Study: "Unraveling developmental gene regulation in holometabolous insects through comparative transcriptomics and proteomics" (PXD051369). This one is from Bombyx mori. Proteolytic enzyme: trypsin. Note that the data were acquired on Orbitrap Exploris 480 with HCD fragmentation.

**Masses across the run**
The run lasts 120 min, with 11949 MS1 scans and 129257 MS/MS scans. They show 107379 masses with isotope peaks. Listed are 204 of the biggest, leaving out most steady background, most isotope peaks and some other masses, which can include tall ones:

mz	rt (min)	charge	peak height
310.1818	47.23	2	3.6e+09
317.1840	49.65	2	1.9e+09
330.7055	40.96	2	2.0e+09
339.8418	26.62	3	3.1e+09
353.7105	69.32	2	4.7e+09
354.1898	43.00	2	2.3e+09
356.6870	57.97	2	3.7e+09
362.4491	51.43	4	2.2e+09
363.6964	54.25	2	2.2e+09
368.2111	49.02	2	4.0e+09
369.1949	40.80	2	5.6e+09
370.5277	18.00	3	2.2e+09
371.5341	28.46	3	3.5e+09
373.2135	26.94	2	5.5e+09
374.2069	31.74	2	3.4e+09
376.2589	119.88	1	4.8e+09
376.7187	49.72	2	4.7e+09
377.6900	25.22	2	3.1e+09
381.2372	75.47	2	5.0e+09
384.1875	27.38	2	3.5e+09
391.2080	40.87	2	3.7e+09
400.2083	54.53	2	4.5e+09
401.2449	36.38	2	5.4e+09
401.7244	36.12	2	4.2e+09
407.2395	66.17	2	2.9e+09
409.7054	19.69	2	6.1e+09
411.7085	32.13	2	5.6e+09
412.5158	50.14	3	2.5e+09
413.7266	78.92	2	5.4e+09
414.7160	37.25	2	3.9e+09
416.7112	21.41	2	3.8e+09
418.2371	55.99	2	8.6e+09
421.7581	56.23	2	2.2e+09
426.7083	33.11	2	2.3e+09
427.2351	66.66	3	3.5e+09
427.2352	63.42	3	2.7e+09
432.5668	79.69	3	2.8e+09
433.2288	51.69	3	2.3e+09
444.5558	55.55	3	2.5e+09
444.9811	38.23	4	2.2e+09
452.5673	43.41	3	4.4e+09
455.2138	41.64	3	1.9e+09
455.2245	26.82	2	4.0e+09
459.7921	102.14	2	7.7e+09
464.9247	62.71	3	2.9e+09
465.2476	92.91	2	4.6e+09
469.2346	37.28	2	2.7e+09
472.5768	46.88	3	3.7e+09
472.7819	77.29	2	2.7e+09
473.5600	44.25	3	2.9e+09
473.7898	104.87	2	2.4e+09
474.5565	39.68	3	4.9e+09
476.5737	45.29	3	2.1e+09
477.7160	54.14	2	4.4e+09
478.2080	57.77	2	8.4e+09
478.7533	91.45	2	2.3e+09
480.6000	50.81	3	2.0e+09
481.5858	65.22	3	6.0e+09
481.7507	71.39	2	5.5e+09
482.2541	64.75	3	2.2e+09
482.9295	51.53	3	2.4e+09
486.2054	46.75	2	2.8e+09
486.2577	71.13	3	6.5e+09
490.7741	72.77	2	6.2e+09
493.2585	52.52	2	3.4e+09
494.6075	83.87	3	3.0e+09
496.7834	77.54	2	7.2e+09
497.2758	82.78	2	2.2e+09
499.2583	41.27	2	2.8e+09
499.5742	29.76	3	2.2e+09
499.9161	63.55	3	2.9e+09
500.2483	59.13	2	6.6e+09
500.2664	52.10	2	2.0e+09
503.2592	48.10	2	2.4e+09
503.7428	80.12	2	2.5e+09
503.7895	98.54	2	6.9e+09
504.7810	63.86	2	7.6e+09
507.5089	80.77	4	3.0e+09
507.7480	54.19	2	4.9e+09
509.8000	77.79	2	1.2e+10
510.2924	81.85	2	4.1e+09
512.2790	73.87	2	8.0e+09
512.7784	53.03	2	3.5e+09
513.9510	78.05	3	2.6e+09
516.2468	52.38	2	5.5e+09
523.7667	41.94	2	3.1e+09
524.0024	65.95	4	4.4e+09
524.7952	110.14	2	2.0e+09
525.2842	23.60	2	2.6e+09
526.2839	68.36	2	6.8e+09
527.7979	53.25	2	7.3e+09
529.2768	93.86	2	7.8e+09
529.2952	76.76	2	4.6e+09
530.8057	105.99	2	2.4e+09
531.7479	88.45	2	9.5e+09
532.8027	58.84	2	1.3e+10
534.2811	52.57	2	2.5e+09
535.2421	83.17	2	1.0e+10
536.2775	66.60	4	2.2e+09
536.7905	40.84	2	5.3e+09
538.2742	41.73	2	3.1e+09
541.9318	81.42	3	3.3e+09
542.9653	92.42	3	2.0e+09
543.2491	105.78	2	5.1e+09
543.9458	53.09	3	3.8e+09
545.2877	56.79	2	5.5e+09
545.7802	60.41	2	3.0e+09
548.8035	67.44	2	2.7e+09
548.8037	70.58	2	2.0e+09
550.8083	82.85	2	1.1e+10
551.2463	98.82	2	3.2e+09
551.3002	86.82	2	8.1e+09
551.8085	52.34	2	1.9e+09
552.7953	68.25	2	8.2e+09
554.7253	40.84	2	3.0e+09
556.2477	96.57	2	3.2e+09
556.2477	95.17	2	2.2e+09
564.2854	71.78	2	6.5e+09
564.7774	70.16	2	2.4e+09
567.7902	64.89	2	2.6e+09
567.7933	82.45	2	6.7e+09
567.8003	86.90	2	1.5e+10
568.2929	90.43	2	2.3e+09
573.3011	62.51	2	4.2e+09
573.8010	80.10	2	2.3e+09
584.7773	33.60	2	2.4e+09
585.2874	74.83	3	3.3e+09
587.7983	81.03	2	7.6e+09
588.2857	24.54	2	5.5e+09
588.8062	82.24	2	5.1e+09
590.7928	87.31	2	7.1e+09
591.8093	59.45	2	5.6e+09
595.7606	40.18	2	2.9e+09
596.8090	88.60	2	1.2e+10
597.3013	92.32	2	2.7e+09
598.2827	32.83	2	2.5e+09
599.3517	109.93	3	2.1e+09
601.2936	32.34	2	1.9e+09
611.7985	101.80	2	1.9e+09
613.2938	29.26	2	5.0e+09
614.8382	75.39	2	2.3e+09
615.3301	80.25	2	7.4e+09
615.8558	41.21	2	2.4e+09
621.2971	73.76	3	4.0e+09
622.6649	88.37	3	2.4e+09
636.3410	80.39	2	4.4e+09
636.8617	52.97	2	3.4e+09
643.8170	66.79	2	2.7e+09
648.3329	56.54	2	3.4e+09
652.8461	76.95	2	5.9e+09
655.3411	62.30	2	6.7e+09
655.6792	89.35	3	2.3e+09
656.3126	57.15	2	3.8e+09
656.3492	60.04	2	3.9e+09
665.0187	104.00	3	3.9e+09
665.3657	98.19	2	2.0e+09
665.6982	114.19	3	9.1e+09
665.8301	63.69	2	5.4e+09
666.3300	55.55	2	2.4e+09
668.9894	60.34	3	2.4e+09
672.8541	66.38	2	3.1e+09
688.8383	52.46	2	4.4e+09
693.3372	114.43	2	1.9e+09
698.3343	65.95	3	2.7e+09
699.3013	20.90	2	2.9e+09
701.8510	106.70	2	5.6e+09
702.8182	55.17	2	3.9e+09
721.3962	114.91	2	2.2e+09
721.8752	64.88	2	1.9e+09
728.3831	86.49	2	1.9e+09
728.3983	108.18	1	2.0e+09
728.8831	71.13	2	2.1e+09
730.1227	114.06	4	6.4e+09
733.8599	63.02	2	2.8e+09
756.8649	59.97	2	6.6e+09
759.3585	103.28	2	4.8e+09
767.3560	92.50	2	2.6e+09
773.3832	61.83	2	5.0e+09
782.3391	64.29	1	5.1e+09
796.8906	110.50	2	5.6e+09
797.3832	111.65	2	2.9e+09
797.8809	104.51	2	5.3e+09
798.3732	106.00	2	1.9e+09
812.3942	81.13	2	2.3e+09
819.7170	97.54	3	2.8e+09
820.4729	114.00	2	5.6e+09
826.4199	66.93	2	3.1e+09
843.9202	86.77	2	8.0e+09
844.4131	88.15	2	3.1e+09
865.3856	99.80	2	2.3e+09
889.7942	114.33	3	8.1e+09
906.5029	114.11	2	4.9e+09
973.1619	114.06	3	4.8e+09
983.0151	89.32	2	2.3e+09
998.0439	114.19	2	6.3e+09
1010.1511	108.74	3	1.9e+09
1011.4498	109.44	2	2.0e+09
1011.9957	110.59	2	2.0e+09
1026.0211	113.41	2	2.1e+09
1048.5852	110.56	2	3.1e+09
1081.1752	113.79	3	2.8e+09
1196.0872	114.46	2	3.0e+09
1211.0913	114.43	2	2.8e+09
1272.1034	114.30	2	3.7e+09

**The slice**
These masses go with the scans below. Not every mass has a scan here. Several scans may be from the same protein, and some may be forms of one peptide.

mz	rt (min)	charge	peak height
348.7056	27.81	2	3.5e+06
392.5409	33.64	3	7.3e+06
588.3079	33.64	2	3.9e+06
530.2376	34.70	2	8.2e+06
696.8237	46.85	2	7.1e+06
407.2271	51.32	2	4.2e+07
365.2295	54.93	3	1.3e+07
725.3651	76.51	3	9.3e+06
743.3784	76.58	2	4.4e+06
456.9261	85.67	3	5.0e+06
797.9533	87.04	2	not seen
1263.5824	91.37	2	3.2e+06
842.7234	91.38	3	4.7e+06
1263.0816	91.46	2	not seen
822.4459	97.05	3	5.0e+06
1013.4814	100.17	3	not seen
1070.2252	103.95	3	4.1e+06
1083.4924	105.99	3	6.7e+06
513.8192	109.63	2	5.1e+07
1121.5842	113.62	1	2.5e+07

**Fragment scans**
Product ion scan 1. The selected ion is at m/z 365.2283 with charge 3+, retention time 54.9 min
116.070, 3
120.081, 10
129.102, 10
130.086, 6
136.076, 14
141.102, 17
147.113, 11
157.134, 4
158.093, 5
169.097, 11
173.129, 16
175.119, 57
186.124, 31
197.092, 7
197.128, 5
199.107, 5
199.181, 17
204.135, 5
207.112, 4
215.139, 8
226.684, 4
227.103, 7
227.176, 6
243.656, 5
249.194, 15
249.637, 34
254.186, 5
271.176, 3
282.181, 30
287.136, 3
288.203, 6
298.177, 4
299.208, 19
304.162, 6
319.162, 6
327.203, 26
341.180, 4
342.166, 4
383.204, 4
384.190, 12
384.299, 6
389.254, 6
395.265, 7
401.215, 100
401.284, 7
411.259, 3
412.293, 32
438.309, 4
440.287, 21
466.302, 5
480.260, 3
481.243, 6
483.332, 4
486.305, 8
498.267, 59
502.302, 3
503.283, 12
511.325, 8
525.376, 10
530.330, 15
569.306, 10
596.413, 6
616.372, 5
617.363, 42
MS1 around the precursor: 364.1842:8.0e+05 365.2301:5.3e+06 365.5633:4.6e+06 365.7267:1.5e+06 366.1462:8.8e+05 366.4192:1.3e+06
Ranked matches:
* IK(cam)IIAPPER [0.50]
* (cam)-IKIIAPPER [0.25]
Peak labels, assuming the first: 141.102 (b2-H2O^2), 158.093 (y1-NH3), 169.097 (AP internal), 175.119 (y1), 199.107 (PE-CO internal), 199.181 (II-CO internal), 227.103 (PE internal), 227.176 (II internal), 249.637 (y4^2), 254.186 (b4-H2O^2), 282.181 (b2-NH3), 287.136 (y2-NH3), 299.208 (b2), 304.162 (y2), 383.204 (y3-H2O), 384.190 (y3-NH3), 384.299 (a3), 395.265 (b3-NH3), 401.215 (y3), 412.293 (b3), 480.260 (y4-H2O), 481.243 (y4-NH3), 483.332 (K(cam)IIA internal), 498.267 (y4), 525.376 (b4), 569.306 (y5), 596.413 (b5)

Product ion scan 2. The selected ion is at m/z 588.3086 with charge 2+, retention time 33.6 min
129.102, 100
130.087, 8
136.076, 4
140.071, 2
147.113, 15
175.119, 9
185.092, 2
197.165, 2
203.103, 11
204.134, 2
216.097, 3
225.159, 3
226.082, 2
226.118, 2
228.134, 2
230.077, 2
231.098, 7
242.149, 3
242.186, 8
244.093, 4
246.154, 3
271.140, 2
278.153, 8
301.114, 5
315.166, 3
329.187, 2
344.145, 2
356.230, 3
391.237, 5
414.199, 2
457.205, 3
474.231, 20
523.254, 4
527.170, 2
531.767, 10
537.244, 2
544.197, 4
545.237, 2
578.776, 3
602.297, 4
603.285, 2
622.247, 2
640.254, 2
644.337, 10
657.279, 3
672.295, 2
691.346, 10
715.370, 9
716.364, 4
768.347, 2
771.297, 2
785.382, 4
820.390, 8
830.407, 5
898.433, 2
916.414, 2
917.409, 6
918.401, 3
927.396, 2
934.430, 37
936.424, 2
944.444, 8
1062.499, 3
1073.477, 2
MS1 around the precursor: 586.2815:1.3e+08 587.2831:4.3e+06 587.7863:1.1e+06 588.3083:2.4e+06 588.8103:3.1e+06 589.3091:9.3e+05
Ranked matches:
* LKNEGNELMK [0.99]
Peak labels: 129.102 (y1-H2O), 130.087 (y1-NH3), 147.113 (y1), 225.159 (b2-NH3), 242.186 (b2), 278.153 (y2), 301.114 (NEG internal), 356.230 (b3), 391.237 (y3), 414.199 (GNEL internal), 523.254 (y9-NH3^2), 531.767 (y9^2), 691.346 (y6), 768.347 (b7-NH3), 785.382 (b7), 820.390 (y7), 916.414 (y8-H2O), 917.409 (y8-NH3), 934.430 (y8)
Another precursor seems to contribute: TENDAGIPSDR, charge 2, m/z 587.77; its peaks: 175.119 (y1), 231.098 (b2), 474.231 (y4), 644.337 (y6), 715.370 (y7), 944.444 (y9)

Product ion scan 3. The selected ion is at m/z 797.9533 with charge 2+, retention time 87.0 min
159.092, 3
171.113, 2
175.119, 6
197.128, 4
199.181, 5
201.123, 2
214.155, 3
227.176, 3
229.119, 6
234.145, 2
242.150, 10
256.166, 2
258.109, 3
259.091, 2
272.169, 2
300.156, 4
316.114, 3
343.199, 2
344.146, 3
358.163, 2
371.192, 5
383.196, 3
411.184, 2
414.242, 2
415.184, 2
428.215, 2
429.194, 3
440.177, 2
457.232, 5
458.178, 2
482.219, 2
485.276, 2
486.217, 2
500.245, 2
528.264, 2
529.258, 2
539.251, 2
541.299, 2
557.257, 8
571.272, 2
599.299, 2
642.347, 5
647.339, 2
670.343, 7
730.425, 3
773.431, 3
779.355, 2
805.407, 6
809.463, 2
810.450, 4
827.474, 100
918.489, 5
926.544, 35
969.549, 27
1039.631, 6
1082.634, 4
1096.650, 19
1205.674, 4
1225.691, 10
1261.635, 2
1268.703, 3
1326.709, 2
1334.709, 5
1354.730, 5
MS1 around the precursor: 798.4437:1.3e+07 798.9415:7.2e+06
Ranked matches:
* VGVAGELPVGGVTAVGGR [0.65]
Peak labels: 175.119 (y1), 256.166 (b3), 485.276 (y11^2), 773.431 (y9), 969.549 (y11), 1082.634 (y12), 1268.703 (y14)

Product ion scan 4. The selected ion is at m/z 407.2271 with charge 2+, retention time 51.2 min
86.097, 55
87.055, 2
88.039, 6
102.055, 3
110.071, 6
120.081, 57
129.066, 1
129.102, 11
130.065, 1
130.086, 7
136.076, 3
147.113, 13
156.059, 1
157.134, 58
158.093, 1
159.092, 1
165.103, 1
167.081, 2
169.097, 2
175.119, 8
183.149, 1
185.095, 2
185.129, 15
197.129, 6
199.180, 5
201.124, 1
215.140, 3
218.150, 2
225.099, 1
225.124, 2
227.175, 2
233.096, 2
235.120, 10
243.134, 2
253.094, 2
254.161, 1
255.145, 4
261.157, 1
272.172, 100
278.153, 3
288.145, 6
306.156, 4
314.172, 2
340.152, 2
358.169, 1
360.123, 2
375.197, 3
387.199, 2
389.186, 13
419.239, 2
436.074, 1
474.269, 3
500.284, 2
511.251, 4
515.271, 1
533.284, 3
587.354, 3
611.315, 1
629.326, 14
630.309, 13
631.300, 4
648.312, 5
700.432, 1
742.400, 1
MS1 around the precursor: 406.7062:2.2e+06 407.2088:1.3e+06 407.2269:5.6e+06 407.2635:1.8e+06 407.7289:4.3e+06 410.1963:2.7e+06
Ranked matches:
* AIEIDPR [0.85]
* AIELDPR [0.10]
Peak labels, assuming the first: 86.097 (imm L/I), 88.039 (imm D), 102.055 (imm E), 157.134 (a2), 158.093 (y1-NH3), 175.119 (y1), 185.129 (b2), 215.140 (IE-CO internal), 225.124 (IE-H2O internal), 243.134 (IE internal), 254.161 (y2-H2O), 255.145 (y2-NH3), 272.172 (y2), 314.172 (b3), 387.199 (y3), 500.284 (y4), 611.315 (y5-H2O), 629.326 (y5)

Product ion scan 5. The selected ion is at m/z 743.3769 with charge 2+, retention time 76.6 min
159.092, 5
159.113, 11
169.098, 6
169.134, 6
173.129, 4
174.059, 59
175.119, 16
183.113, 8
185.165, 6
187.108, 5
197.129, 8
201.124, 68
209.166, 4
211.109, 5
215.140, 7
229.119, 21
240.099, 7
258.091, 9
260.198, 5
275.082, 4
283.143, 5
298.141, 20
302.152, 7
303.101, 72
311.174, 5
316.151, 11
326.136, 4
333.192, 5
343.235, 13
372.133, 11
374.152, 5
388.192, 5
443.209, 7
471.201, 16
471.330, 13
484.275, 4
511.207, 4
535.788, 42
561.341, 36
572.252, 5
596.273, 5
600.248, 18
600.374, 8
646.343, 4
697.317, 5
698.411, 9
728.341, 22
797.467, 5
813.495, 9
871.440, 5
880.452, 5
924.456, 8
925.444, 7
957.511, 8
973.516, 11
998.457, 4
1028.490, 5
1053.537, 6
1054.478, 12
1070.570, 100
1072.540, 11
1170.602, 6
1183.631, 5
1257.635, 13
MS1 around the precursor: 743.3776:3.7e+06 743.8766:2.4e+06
Ranked matches:
* (+26)-M(ox)EIPC(cam)NVEKPVK [0.90]
Peak labels: 169.134 (PV-CO internal), 174.059 (b1), 197.129 (PV internal), 201.124 (VE-CO internal), 211.109 (VE-H2O internal), 229.119 (VE internal), 258.091 (PC(cam) internal), 275.082 (C(cam)N internal), 303.101 (b2), 343.235 (y3), 372.133 (PC(cam)N internal), 374.152 (C(cam)NV internal), 388.192 (a3), 471.201 (PC(cam)NV internal), 471.330 (y4), 535.788 (y9^2), 600.248 (PC(cam)NVE internal), 600.374 (y5), 728.341 (PC(cam)NVEK internal), 973.516 (y8), 1053.537 (y9-NH3), 1070.570 (y9)

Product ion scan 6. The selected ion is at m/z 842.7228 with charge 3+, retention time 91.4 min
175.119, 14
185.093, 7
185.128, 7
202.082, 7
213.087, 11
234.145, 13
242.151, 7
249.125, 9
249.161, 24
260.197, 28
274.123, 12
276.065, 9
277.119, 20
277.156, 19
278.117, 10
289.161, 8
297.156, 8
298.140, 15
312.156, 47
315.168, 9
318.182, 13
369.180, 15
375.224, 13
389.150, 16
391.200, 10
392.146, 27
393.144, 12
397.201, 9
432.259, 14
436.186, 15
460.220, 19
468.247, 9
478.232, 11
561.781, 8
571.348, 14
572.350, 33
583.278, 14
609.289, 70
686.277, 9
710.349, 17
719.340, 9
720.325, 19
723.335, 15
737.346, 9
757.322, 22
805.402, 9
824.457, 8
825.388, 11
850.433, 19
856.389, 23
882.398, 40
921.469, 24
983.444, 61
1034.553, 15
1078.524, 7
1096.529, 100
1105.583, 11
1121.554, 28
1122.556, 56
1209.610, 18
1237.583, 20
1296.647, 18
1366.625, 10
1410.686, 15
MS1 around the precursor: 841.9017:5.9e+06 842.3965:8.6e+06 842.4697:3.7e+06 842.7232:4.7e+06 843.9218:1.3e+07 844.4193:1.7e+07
Ranked matches:
* LC(cam)DPEAAVSDC(cam)TTALALQPDYSK isolated at M+1 [0.99]
Peak labels: 234.145 (y2), 242.151 (AAV internal), 274.123 (b2), 298.140 (PEA internal), 369.180 (y6^2), 389.150 (b3), 468.247 (PEAAV internal), 609.289 (y5), 686.277 (b6), 719.340 (y6-H2O), 720.325 (y6-NH3), 737.346 (y6), 757.322 (b7), 850.433 (y7), 856.389 (b8), 921.469 (y8), 1034.553 (y9), 1105.583 (y10)

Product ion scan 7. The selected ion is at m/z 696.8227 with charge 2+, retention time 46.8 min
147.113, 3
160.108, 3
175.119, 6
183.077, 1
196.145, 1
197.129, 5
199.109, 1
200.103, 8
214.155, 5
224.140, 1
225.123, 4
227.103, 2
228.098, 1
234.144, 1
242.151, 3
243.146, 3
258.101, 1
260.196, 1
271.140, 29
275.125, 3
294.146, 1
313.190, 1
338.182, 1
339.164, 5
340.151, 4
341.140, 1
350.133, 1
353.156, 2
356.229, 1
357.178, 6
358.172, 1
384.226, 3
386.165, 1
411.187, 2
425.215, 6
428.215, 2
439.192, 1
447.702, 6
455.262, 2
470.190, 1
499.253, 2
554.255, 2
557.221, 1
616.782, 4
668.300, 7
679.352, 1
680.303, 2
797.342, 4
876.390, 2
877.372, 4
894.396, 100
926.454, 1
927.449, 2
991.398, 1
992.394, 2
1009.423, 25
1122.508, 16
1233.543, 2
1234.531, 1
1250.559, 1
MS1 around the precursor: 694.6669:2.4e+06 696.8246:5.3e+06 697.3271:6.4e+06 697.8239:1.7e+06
Ranked matches:
* AAQLDPENESYR [0.99]
Peak labels: 175.119 (y1), 199.109 (PE-CO internal), 200.103 (AQ internal), 214.155 (QL-CO internal), 227.103 (PE internal), 242.151 (QL internal), 243.146 (a3), 271.140 (b3), 313.190 (AQL internal), 338.182 (y2), 356.229 (a4), 357.178 (QLD internal), 384.226 (b4), 425.215 (y3), 428.215 (AQLD internal), 439.192 (y7-NH3^2), 447.702 (y7^2), 470.190 (PENE internal), 499.253 (b5), 554.255 (y4), 557.221 (PENES internal), 616.782 (y10-H2O^2), 668.300 (y5), 797.342 (y6), 876.390 (y7-H2O), 877.372 (y7-NH3), 894.396 (y7), 992.394 (y8-NH3), 1009.423 (y8), 1122.508 (y9), 1233.543 (y10-NH3), 1250.559 (y10)

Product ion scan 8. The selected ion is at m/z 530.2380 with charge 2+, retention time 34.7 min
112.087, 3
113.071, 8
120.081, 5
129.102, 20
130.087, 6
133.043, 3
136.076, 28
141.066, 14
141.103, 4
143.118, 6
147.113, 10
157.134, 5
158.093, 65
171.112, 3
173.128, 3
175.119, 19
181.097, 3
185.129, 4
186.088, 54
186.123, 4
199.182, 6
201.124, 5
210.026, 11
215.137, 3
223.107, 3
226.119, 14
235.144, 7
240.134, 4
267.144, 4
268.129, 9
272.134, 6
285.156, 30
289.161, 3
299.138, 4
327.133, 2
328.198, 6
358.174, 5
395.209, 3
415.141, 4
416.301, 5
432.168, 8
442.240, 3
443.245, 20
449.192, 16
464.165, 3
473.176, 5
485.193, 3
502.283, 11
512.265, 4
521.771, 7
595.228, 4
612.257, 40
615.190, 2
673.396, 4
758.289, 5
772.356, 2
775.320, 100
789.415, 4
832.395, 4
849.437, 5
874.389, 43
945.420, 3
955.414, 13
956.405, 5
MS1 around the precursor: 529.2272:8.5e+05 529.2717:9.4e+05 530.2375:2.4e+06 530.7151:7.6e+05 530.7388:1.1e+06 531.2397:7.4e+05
Ranked matches:
* NAVYYC(cam)NR [0.99]
Peak labels: 112.087 (imm R-NH3), 133.043 (imm C(cam)), 136.076 (imm Y), 143.118 (AV-CO internal), 158.093 (a2), 171.112 (AV internal), 175.119 (y1), 186.088 (b2), 267.144 (b3-H2O), 268.129 (b3-NH3), 272.134 (y2-NH3), 285.156 (b3), 289.161 (y2), 299.138 (YY-CO internal), 327.133 (YY internal), 432.168 (y3-NH3), 449.192 (y3), 595.228 (y4-NH3), 612.257 (y4), 758.289 (y5-NH3), 775.320 (y5), 874.389 (y6), 945.420 (y7)

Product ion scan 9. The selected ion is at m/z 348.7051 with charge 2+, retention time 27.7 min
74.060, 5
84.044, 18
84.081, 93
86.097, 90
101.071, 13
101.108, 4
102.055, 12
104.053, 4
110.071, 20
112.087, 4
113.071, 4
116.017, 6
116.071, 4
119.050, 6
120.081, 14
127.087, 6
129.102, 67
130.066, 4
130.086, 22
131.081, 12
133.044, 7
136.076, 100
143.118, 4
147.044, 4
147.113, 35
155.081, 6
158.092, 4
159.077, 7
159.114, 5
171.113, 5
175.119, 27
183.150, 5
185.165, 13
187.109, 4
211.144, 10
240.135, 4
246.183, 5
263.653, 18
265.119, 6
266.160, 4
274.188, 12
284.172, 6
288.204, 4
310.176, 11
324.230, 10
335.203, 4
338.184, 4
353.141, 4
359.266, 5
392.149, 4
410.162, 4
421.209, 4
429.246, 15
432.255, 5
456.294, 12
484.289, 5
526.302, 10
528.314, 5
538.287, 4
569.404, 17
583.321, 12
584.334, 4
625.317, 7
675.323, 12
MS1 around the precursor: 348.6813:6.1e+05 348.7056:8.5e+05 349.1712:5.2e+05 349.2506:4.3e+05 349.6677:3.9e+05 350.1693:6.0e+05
Ranked matches:
* LGPPANK [0.95]
Peak labels: 84.081 (imm K-NH3), 86.097 (imm L/I), 101.108 (imm K), 129.102 (y1-H2O), 130.086 (y1-NH3), 143.118 (a2), 147.113 (y1), 171.113 (b2), 263.653 (y5^2), 429.246 (y4), 526.302 (y5), 583.321 (y6)

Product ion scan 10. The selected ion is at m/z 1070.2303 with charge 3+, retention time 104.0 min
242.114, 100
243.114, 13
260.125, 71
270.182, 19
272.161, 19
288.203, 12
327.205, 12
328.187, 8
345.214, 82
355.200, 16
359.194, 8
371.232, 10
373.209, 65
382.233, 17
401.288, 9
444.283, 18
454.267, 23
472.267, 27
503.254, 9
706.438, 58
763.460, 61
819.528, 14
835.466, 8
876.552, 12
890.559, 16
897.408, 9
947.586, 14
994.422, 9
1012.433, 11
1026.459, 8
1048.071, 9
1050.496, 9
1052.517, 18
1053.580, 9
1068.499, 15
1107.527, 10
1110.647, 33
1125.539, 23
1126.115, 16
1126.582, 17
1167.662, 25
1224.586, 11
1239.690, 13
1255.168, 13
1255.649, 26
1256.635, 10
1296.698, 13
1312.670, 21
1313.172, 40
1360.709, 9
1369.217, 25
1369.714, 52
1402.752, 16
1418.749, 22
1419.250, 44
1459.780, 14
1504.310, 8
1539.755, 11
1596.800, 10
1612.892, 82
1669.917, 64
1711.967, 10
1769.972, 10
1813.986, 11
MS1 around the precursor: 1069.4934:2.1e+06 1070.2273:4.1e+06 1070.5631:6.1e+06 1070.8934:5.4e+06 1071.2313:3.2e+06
Ranked matches:
* TTGIVLDSGDGVSHTVPIYEGYALPH(cam)AILR [0.60]
* TTGIVLDSGDGVSH(cam)TVPIYEGYALPHAILR [0.10]
Peak labels, assuming the first: 242.114 (b3-H2O), 260.125 (b3), 270.182 (GIV internal), 272.161 (TGI internal), 288.203 (y2), 328.187 (VLD internal), 345.214 (a4), 355.200 (b4-H2O), 371.232 (TGIV internal), 373.209 (b4), 382.233 (y6^2), 401.288 (y3), 454.267 (b5-H2O), 503.254 (PIYE internal), 763.460 (y6), 835.466 (y14^2), 876.552 (y7), 947.586 (y8), 1110.647 (y9), 1167.662 (y10), 1255.168 (y23^2), 1296.698 (y11), 1312.670 (y24^2), 1313.172 (y24^2 isotope), 1360.709 (y25-NH3^2), 1369.217 (y25^2), 1369.714 (y25^2 isotope), 1418.749 (y26^2), 1419.250 (y26^2 isotope), 1459.780 (y12), 1539.755 (b16), 1669.917 (y14)

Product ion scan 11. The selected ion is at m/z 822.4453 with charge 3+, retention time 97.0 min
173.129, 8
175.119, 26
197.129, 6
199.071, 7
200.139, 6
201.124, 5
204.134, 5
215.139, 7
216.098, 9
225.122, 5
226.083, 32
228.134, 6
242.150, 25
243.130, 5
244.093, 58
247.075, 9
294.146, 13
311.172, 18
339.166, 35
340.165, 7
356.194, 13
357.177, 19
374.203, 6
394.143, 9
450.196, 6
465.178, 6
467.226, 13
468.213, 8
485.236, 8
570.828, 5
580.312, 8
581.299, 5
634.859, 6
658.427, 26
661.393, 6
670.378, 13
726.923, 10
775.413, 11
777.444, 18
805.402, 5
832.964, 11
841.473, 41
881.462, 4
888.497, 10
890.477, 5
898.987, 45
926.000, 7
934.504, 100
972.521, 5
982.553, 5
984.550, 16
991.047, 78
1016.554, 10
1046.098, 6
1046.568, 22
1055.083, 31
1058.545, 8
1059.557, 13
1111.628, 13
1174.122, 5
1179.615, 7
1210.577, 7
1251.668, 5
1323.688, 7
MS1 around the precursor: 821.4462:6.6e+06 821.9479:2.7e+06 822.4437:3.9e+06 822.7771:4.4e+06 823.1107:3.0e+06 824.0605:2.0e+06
Ranked matches:
* ENLQLADQTLAQRPNDLSGLLR [0.99]
Peak labels: 173.129 (LS-CO internal), 175.119 (y1), 197.129 (TL-H2O internal), 200.139 (NL-CO internal), 201.124 (LS internal), 215.139 (TL internal), 216.098 (a2), 226.083 (b2-H2O), 228.134 (NL internal), 242.150 (LQ internal), 244.093 (b2), 339.166 (b3-H2O), 356.194 (NLQ internal), 357.177 (b3), 467.226 (b4-H2O), 468.213 (b4-NH3), 485.236 (b4), 570.828 (y10^2), 580.312 (b5-H2O), 581.299 (b5-NH3), 634.859 (y11^2), 658.427 (y6), 670.378 (y12^2), 726.923 (y13^2), 777.444 (y14^2), 832.964 (y15-NH3^2), 841.473 (y15^2), 890.477 (y16-NH3^2), 898.987 (y16^2), 926.000 (y17-NH3^2), 934.504 (y17^2), 984.550 (y9), 991.047 (y18^2), 1046.568 (y19-NH3^2), 1055.083 (y19^2), 1111.628 (y20^2)

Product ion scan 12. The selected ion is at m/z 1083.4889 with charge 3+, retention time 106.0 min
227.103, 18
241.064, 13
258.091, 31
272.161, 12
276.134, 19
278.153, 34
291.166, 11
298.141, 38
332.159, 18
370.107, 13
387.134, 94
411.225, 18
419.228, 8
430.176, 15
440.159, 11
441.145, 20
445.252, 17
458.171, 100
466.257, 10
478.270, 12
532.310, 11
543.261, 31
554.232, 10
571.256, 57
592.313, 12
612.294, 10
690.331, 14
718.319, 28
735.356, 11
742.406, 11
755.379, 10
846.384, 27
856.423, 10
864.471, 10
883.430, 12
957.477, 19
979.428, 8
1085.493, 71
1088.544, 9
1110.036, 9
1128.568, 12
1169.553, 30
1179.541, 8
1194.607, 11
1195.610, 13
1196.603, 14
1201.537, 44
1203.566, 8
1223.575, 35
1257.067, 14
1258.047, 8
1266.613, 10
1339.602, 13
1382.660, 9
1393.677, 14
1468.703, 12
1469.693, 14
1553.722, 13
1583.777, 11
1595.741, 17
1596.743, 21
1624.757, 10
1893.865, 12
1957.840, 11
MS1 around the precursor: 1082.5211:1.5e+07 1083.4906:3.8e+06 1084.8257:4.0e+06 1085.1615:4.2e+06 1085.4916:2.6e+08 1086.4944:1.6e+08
Ranked matches:
* C(cam)PEALFQPSFLGM(ox)EAC(cam)GIHETTYNSIMK isolated at M+1 [0.90]
Peak labels: 227.103 (PE internal), 258.091 (b2), 276.134 (FQ internal), 278.153 (y2), 298.141 (PEA internal), 332.159 (PSF internal), 387.134 (b3), 411.225 (PEAL internal), 430.176 (a4), 440.159 (b4-H2O), 458.171 (b4), 478.270 (y4), 543.261 (a5), 571.256 (b5), 592.313 (y5), 612.294 (y10^2), 690.331 (a6), 718.319 (b6), 755.379 (y6), 846.384 (b7), 856.423 (y7), 957.477 (y8), 979.428 (y17^2), 1169.553 (y21-CH4SO^2), 1201.537 (y21^2), 1223.575 (y10), 1257.067 (y22-NH3^2), 1393.677 (y12), 1553.722 (y13), 1624.757 (y14), 1957.840 (y17)

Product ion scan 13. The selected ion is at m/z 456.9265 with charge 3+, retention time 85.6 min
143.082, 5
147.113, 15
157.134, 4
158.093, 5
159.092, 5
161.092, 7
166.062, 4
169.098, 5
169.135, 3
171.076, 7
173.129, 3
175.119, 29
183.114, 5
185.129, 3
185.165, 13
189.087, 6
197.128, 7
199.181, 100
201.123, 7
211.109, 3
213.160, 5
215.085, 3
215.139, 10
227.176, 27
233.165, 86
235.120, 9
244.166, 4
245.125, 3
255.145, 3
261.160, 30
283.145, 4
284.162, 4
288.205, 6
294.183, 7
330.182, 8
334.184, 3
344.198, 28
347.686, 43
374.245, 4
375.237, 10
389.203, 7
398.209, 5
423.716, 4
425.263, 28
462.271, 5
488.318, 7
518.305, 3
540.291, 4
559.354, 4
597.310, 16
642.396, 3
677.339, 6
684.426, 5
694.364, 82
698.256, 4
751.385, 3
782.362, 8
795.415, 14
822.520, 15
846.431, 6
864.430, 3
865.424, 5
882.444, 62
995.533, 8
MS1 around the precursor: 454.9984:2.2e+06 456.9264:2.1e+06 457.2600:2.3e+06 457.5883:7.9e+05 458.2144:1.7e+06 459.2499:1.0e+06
Ranked matches:
* LIFLSTPGDHLR [0.99]
Peak labels: 158.093 (y1-NH3), 161.092 (ST-CO internal), 171.076 (ST-H2O internal), 173.129 (LS-CO internal), 175.119 (y1), 183.114 (LS-H2O internal), 189.087 (ST internal), 199.181 (a2), 201.123 (LS internal), 227.176 (b2), 233.165 (IF-CO internal), 261.160 (IF internal), 288.205 (y2), 347.686 (y6^2), 374.245 (b3), 389.203 (y7-H2O^2), 398.209 (y7^2), 425.263 (y3), 540.291 (y4), 597.310 (y5), 677.339 (y6-NH3), 694.364 (y6), 795.415 (y7), 864.430 (y8-H2O), 865.424 (y8-NH3), 882.444 (y8), 995.533 (y9)

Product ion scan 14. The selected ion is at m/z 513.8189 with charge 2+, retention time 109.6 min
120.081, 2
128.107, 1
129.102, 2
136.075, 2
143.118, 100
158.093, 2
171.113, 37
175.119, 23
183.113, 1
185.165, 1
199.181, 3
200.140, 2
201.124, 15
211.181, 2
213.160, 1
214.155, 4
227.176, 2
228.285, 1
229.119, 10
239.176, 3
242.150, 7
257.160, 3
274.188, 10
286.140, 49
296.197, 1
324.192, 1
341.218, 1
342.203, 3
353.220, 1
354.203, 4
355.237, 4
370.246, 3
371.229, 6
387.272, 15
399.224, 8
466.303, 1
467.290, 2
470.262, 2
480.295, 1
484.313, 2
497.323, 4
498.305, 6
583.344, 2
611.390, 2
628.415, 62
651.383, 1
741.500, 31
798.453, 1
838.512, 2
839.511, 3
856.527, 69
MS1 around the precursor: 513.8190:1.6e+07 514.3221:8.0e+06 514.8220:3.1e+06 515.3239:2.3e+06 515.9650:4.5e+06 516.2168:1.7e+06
Ranked matches:
* GLDLLQLVR [0.99]
Peak labels: 143.118 (a2), 158.093 (y1-NH3), 171.113 (b2), 175.119 (y1), 185.165 (LV-CO internal), 199.181 (LL-CO internal), 201.124 (LD-CO internal), 213.160 (LV internal), 214.155 (LQ-CO internal), 227.176 (LL internal), 229.119 (LD internal), 242.150 (LQ internal), 257.160 (y2-NH3), 274.188 (y2), 286.140 (b3), 341.218 (QLV internal), 342.203 (LDL internal), 355.237 (LLQ internal), 370.246 (y3-NH3), 371.229 (a4), 387.272 (y3), 399.224 (b4), 470.262 (DLLQ internal), 497.323 (y4-H2O), 498.305 (y4-NH3), 611.390 (y5-NH3), 628.415 (y5), 741.500 (y6), 838.512 (y7-H2O), 856.527 (y7)

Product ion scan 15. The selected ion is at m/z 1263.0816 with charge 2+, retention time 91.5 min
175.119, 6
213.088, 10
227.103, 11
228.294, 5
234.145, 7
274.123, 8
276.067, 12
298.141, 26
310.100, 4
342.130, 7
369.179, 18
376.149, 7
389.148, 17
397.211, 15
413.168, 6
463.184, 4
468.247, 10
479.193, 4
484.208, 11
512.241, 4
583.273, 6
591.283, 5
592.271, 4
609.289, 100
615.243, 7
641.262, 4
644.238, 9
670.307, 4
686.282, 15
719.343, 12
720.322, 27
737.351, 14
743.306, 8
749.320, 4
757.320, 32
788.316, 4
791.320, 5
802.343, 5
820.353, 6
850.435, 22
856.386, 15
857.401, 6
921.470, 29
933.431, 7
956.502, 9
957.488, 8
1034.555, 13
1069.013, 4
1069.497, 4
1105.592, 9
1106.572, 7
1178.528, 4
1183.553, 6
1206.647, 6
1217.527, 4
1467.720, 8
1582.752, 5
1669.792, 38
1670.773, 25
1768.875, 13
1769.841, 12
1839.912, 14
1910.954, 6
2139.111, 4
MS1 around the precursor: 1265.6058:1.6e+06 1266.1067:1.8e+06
Ranked matches:
* LC(cam)DPEAAVSDC(cam)TTALALQPDYSK [0.99]
Peak labels: 213.088 (DP internal), 227.103 (PE internal), 234.145 (y2), 274.123 (b2), 276.067 (C(cam)D internal), 298.141 (PEA internal), 342.130 (DPE internal), 369.179 (PEAA internal), 376.149 (PDY internal), 389.148 (b3), 397.211 (y3), 413.168 (DPEA internal), 463.184 (PDYS internal), 468.247 (PEAAV internal), 512.241 (y4), 591.283 (y5-H2O), 592.271 (y5-NH3), 609.289 (y5), 615.243 (b5), 686.282 (b6), 719.343 (y6-H2O), 720.322 (y6-NH3), 737.351 (y6), 757.320 (b7), 850.435 (y7), 856.386 (b8), 921.470 (y8), 1034.555 (y9), 1069.013 (y20^2), 1105.592 (y10), 1206.647 (y11), 1467.720 (y13), 1582.752 (y14), 1669.792 (y15), 1768.875 (y16), 1839.912 (y17), 1910.954 (y18)

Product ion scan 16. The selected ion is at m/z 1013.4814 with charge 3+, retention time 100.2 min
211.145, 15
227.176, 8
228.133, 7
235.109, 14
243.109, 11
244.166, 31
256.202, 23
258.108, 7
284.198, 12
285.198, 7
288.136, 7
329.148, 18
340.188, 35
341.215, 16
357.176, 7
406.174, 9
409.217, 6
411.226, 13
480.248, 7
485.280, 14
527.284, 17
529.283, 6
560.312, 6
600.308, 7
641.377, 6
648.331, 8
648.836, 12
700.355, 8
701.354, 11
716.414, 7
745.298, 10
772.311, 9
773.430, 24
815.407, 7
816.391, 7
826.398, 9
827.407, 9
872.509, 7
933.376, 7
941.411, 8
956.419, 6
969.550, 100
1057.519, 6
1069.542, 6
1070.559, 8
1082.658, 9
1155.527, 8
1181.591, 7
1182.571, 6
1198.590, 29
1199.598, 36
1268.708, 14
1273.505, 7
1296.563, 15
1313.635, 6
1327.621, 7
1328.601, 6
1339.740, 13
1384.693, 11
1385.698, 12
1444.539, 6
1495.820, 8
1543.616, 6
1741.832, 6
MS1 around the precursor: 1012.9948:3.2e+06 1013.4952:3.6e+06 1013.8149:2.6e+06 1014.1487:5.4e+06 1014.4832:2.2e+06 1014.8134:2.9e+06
Ranked matches:
* YGDGC(cam)GSYGGEGIGNVGVAGELPVGGVTAVGGR [0.90]
Peak labels: 258.108 (AGE internal), 340.188 (ELP internal), 357.176 (GEGI internal), 485.280 (y11^2), 560.312 (y6), 641.377 (y7-H2O), 716.414 (y8), 773.430 (y9), 872.509 (y10), 969.550 (y11), 1268.708 (y14), 1339.740 (y15), 1444.539 (b15), 1495.820 (y17), 1543.616 (b16)

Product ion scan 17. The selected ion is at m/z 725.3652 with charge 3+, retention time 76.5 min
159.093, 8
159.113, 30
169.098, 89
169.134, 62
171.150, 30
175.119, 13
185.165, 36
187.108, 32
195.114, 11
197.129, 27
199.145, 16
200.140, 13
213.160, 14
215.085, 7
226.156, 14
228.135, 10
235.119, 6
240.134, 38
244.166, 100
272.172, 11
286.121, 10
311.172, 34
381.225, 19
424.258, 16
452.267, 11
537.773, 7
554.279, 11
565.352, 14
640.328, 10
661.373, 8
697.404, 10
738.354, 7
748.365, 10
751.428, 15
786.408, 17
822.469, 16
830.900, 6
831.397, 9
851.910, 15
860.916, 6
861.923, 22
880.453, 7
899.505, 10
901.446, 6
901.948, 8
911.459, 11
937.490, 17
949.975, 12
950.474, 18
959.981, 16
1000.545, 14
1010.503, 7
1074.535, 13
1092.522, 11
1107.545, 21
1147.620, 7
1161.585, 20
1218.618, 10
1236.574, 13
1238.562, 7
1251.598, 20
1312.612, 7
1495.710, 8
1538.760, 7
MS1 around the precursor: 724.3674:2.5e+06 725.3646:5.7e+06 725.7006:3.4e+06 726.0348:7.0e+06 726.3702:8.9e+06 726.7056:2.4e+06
Ranked matches: unidentified

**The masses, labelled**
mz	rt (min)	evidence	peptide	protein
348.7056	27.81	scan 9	LGPPANK	SGTA homodimerisation domain-containing protein (A0A8R2DLT3)
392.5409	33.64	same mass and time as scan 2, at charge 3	LKNEGNELMK	SGTA homodimerisation domain-containing protein (A0A8R2DLT3)
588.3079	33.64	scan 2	LKNEGNELMK	SGTA homodimerisation domain-containing protein (A0A8R2DLT3)
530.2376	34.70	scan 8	NAVYYC(cam)NR	SGTA homodimerisation domain-containing protein (A0A8R2DLT3)
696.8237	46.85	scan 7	AAQLDPENESYR	SGTA homodimerisation domain-containing protein (A0A8R2DLT3)
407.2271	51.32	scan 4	AIEIDPR	SGTA homodimerisation domain-containing protein (A0A8R2DLT3)
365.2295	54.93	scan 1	IK(cam)IIAPPER (only a guess)	A4 (or a close relative), if the peptide is right
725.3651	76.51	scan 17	unlabelled	-
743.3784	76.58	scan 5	(+26)-M(ox)EIPC(cam)NVEKPVK	deoxyhypusine synthase (B5U1G9)
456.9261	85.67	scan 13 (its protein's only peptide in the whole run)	LIFLSTPGDHLR	Palmitoyl-protein thioesterase 1 (A0A8R2AKX1) (rests on one peptide)
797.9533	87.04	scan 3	VGVAGELPVGGVTAVGGR (uncertain)	BmCho-8, if the peptide is right
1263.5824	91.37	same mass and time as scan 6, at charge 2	LC(cam)DPEAAVSDC(cam)TTALALQPDYSK isolated at M+1	SGTA homodimerisation domain-containing protein (A0A8R2DLT3)
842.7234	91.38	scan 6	LC(cam)DPEAAVSDC(cam)TTALALQPDYSK isolated at M+1	SGTA homodimerisation domain-containing protein (A0A8R2DLT3)
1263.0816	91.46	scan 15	LC(cam)DPEAAVSDC(cam)TTALALQPDYSK	SGTA homodimerisation domain-containing protein (A0A8R2DLT3)
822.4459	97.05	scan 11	ENLQLADQTLAQRPNDLSGLLR	SGTA homodimerisation domain-containing protein (A0A8R2DLT3)
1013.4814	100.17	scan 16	YGDGC(cam)GSYGGEGIGNVGVAGELPVGGVTAVGGR	BmCho-8
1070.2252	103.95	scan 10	TTGIVLDSGDGVSHTVPIYEGYALPH(cam)AILR (uncertain)	A4 (or a close relative), if the peptide is right
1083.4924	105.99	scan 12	C(cam)PEALFQPSFLGM(ox)EAC(cam)GIHETTYNSIMK isolated at M+1	A4
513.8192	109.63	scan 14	GLDLLQLVR	SGTA homodimerisation domain-containing protein (A0A8R2DLT3)
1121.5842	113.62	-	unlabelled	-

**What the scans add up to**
- Scans 2, 4, 6, 7, 8, 9, 11, 14 and 15: 8 peptides of SGTA homodimerisation domain-containing protein (A0A8R2DLT3). These scans cover residues 54-62, 65-71, 77-86, 100-114, 121-143 and 168-201 of its 285 residues.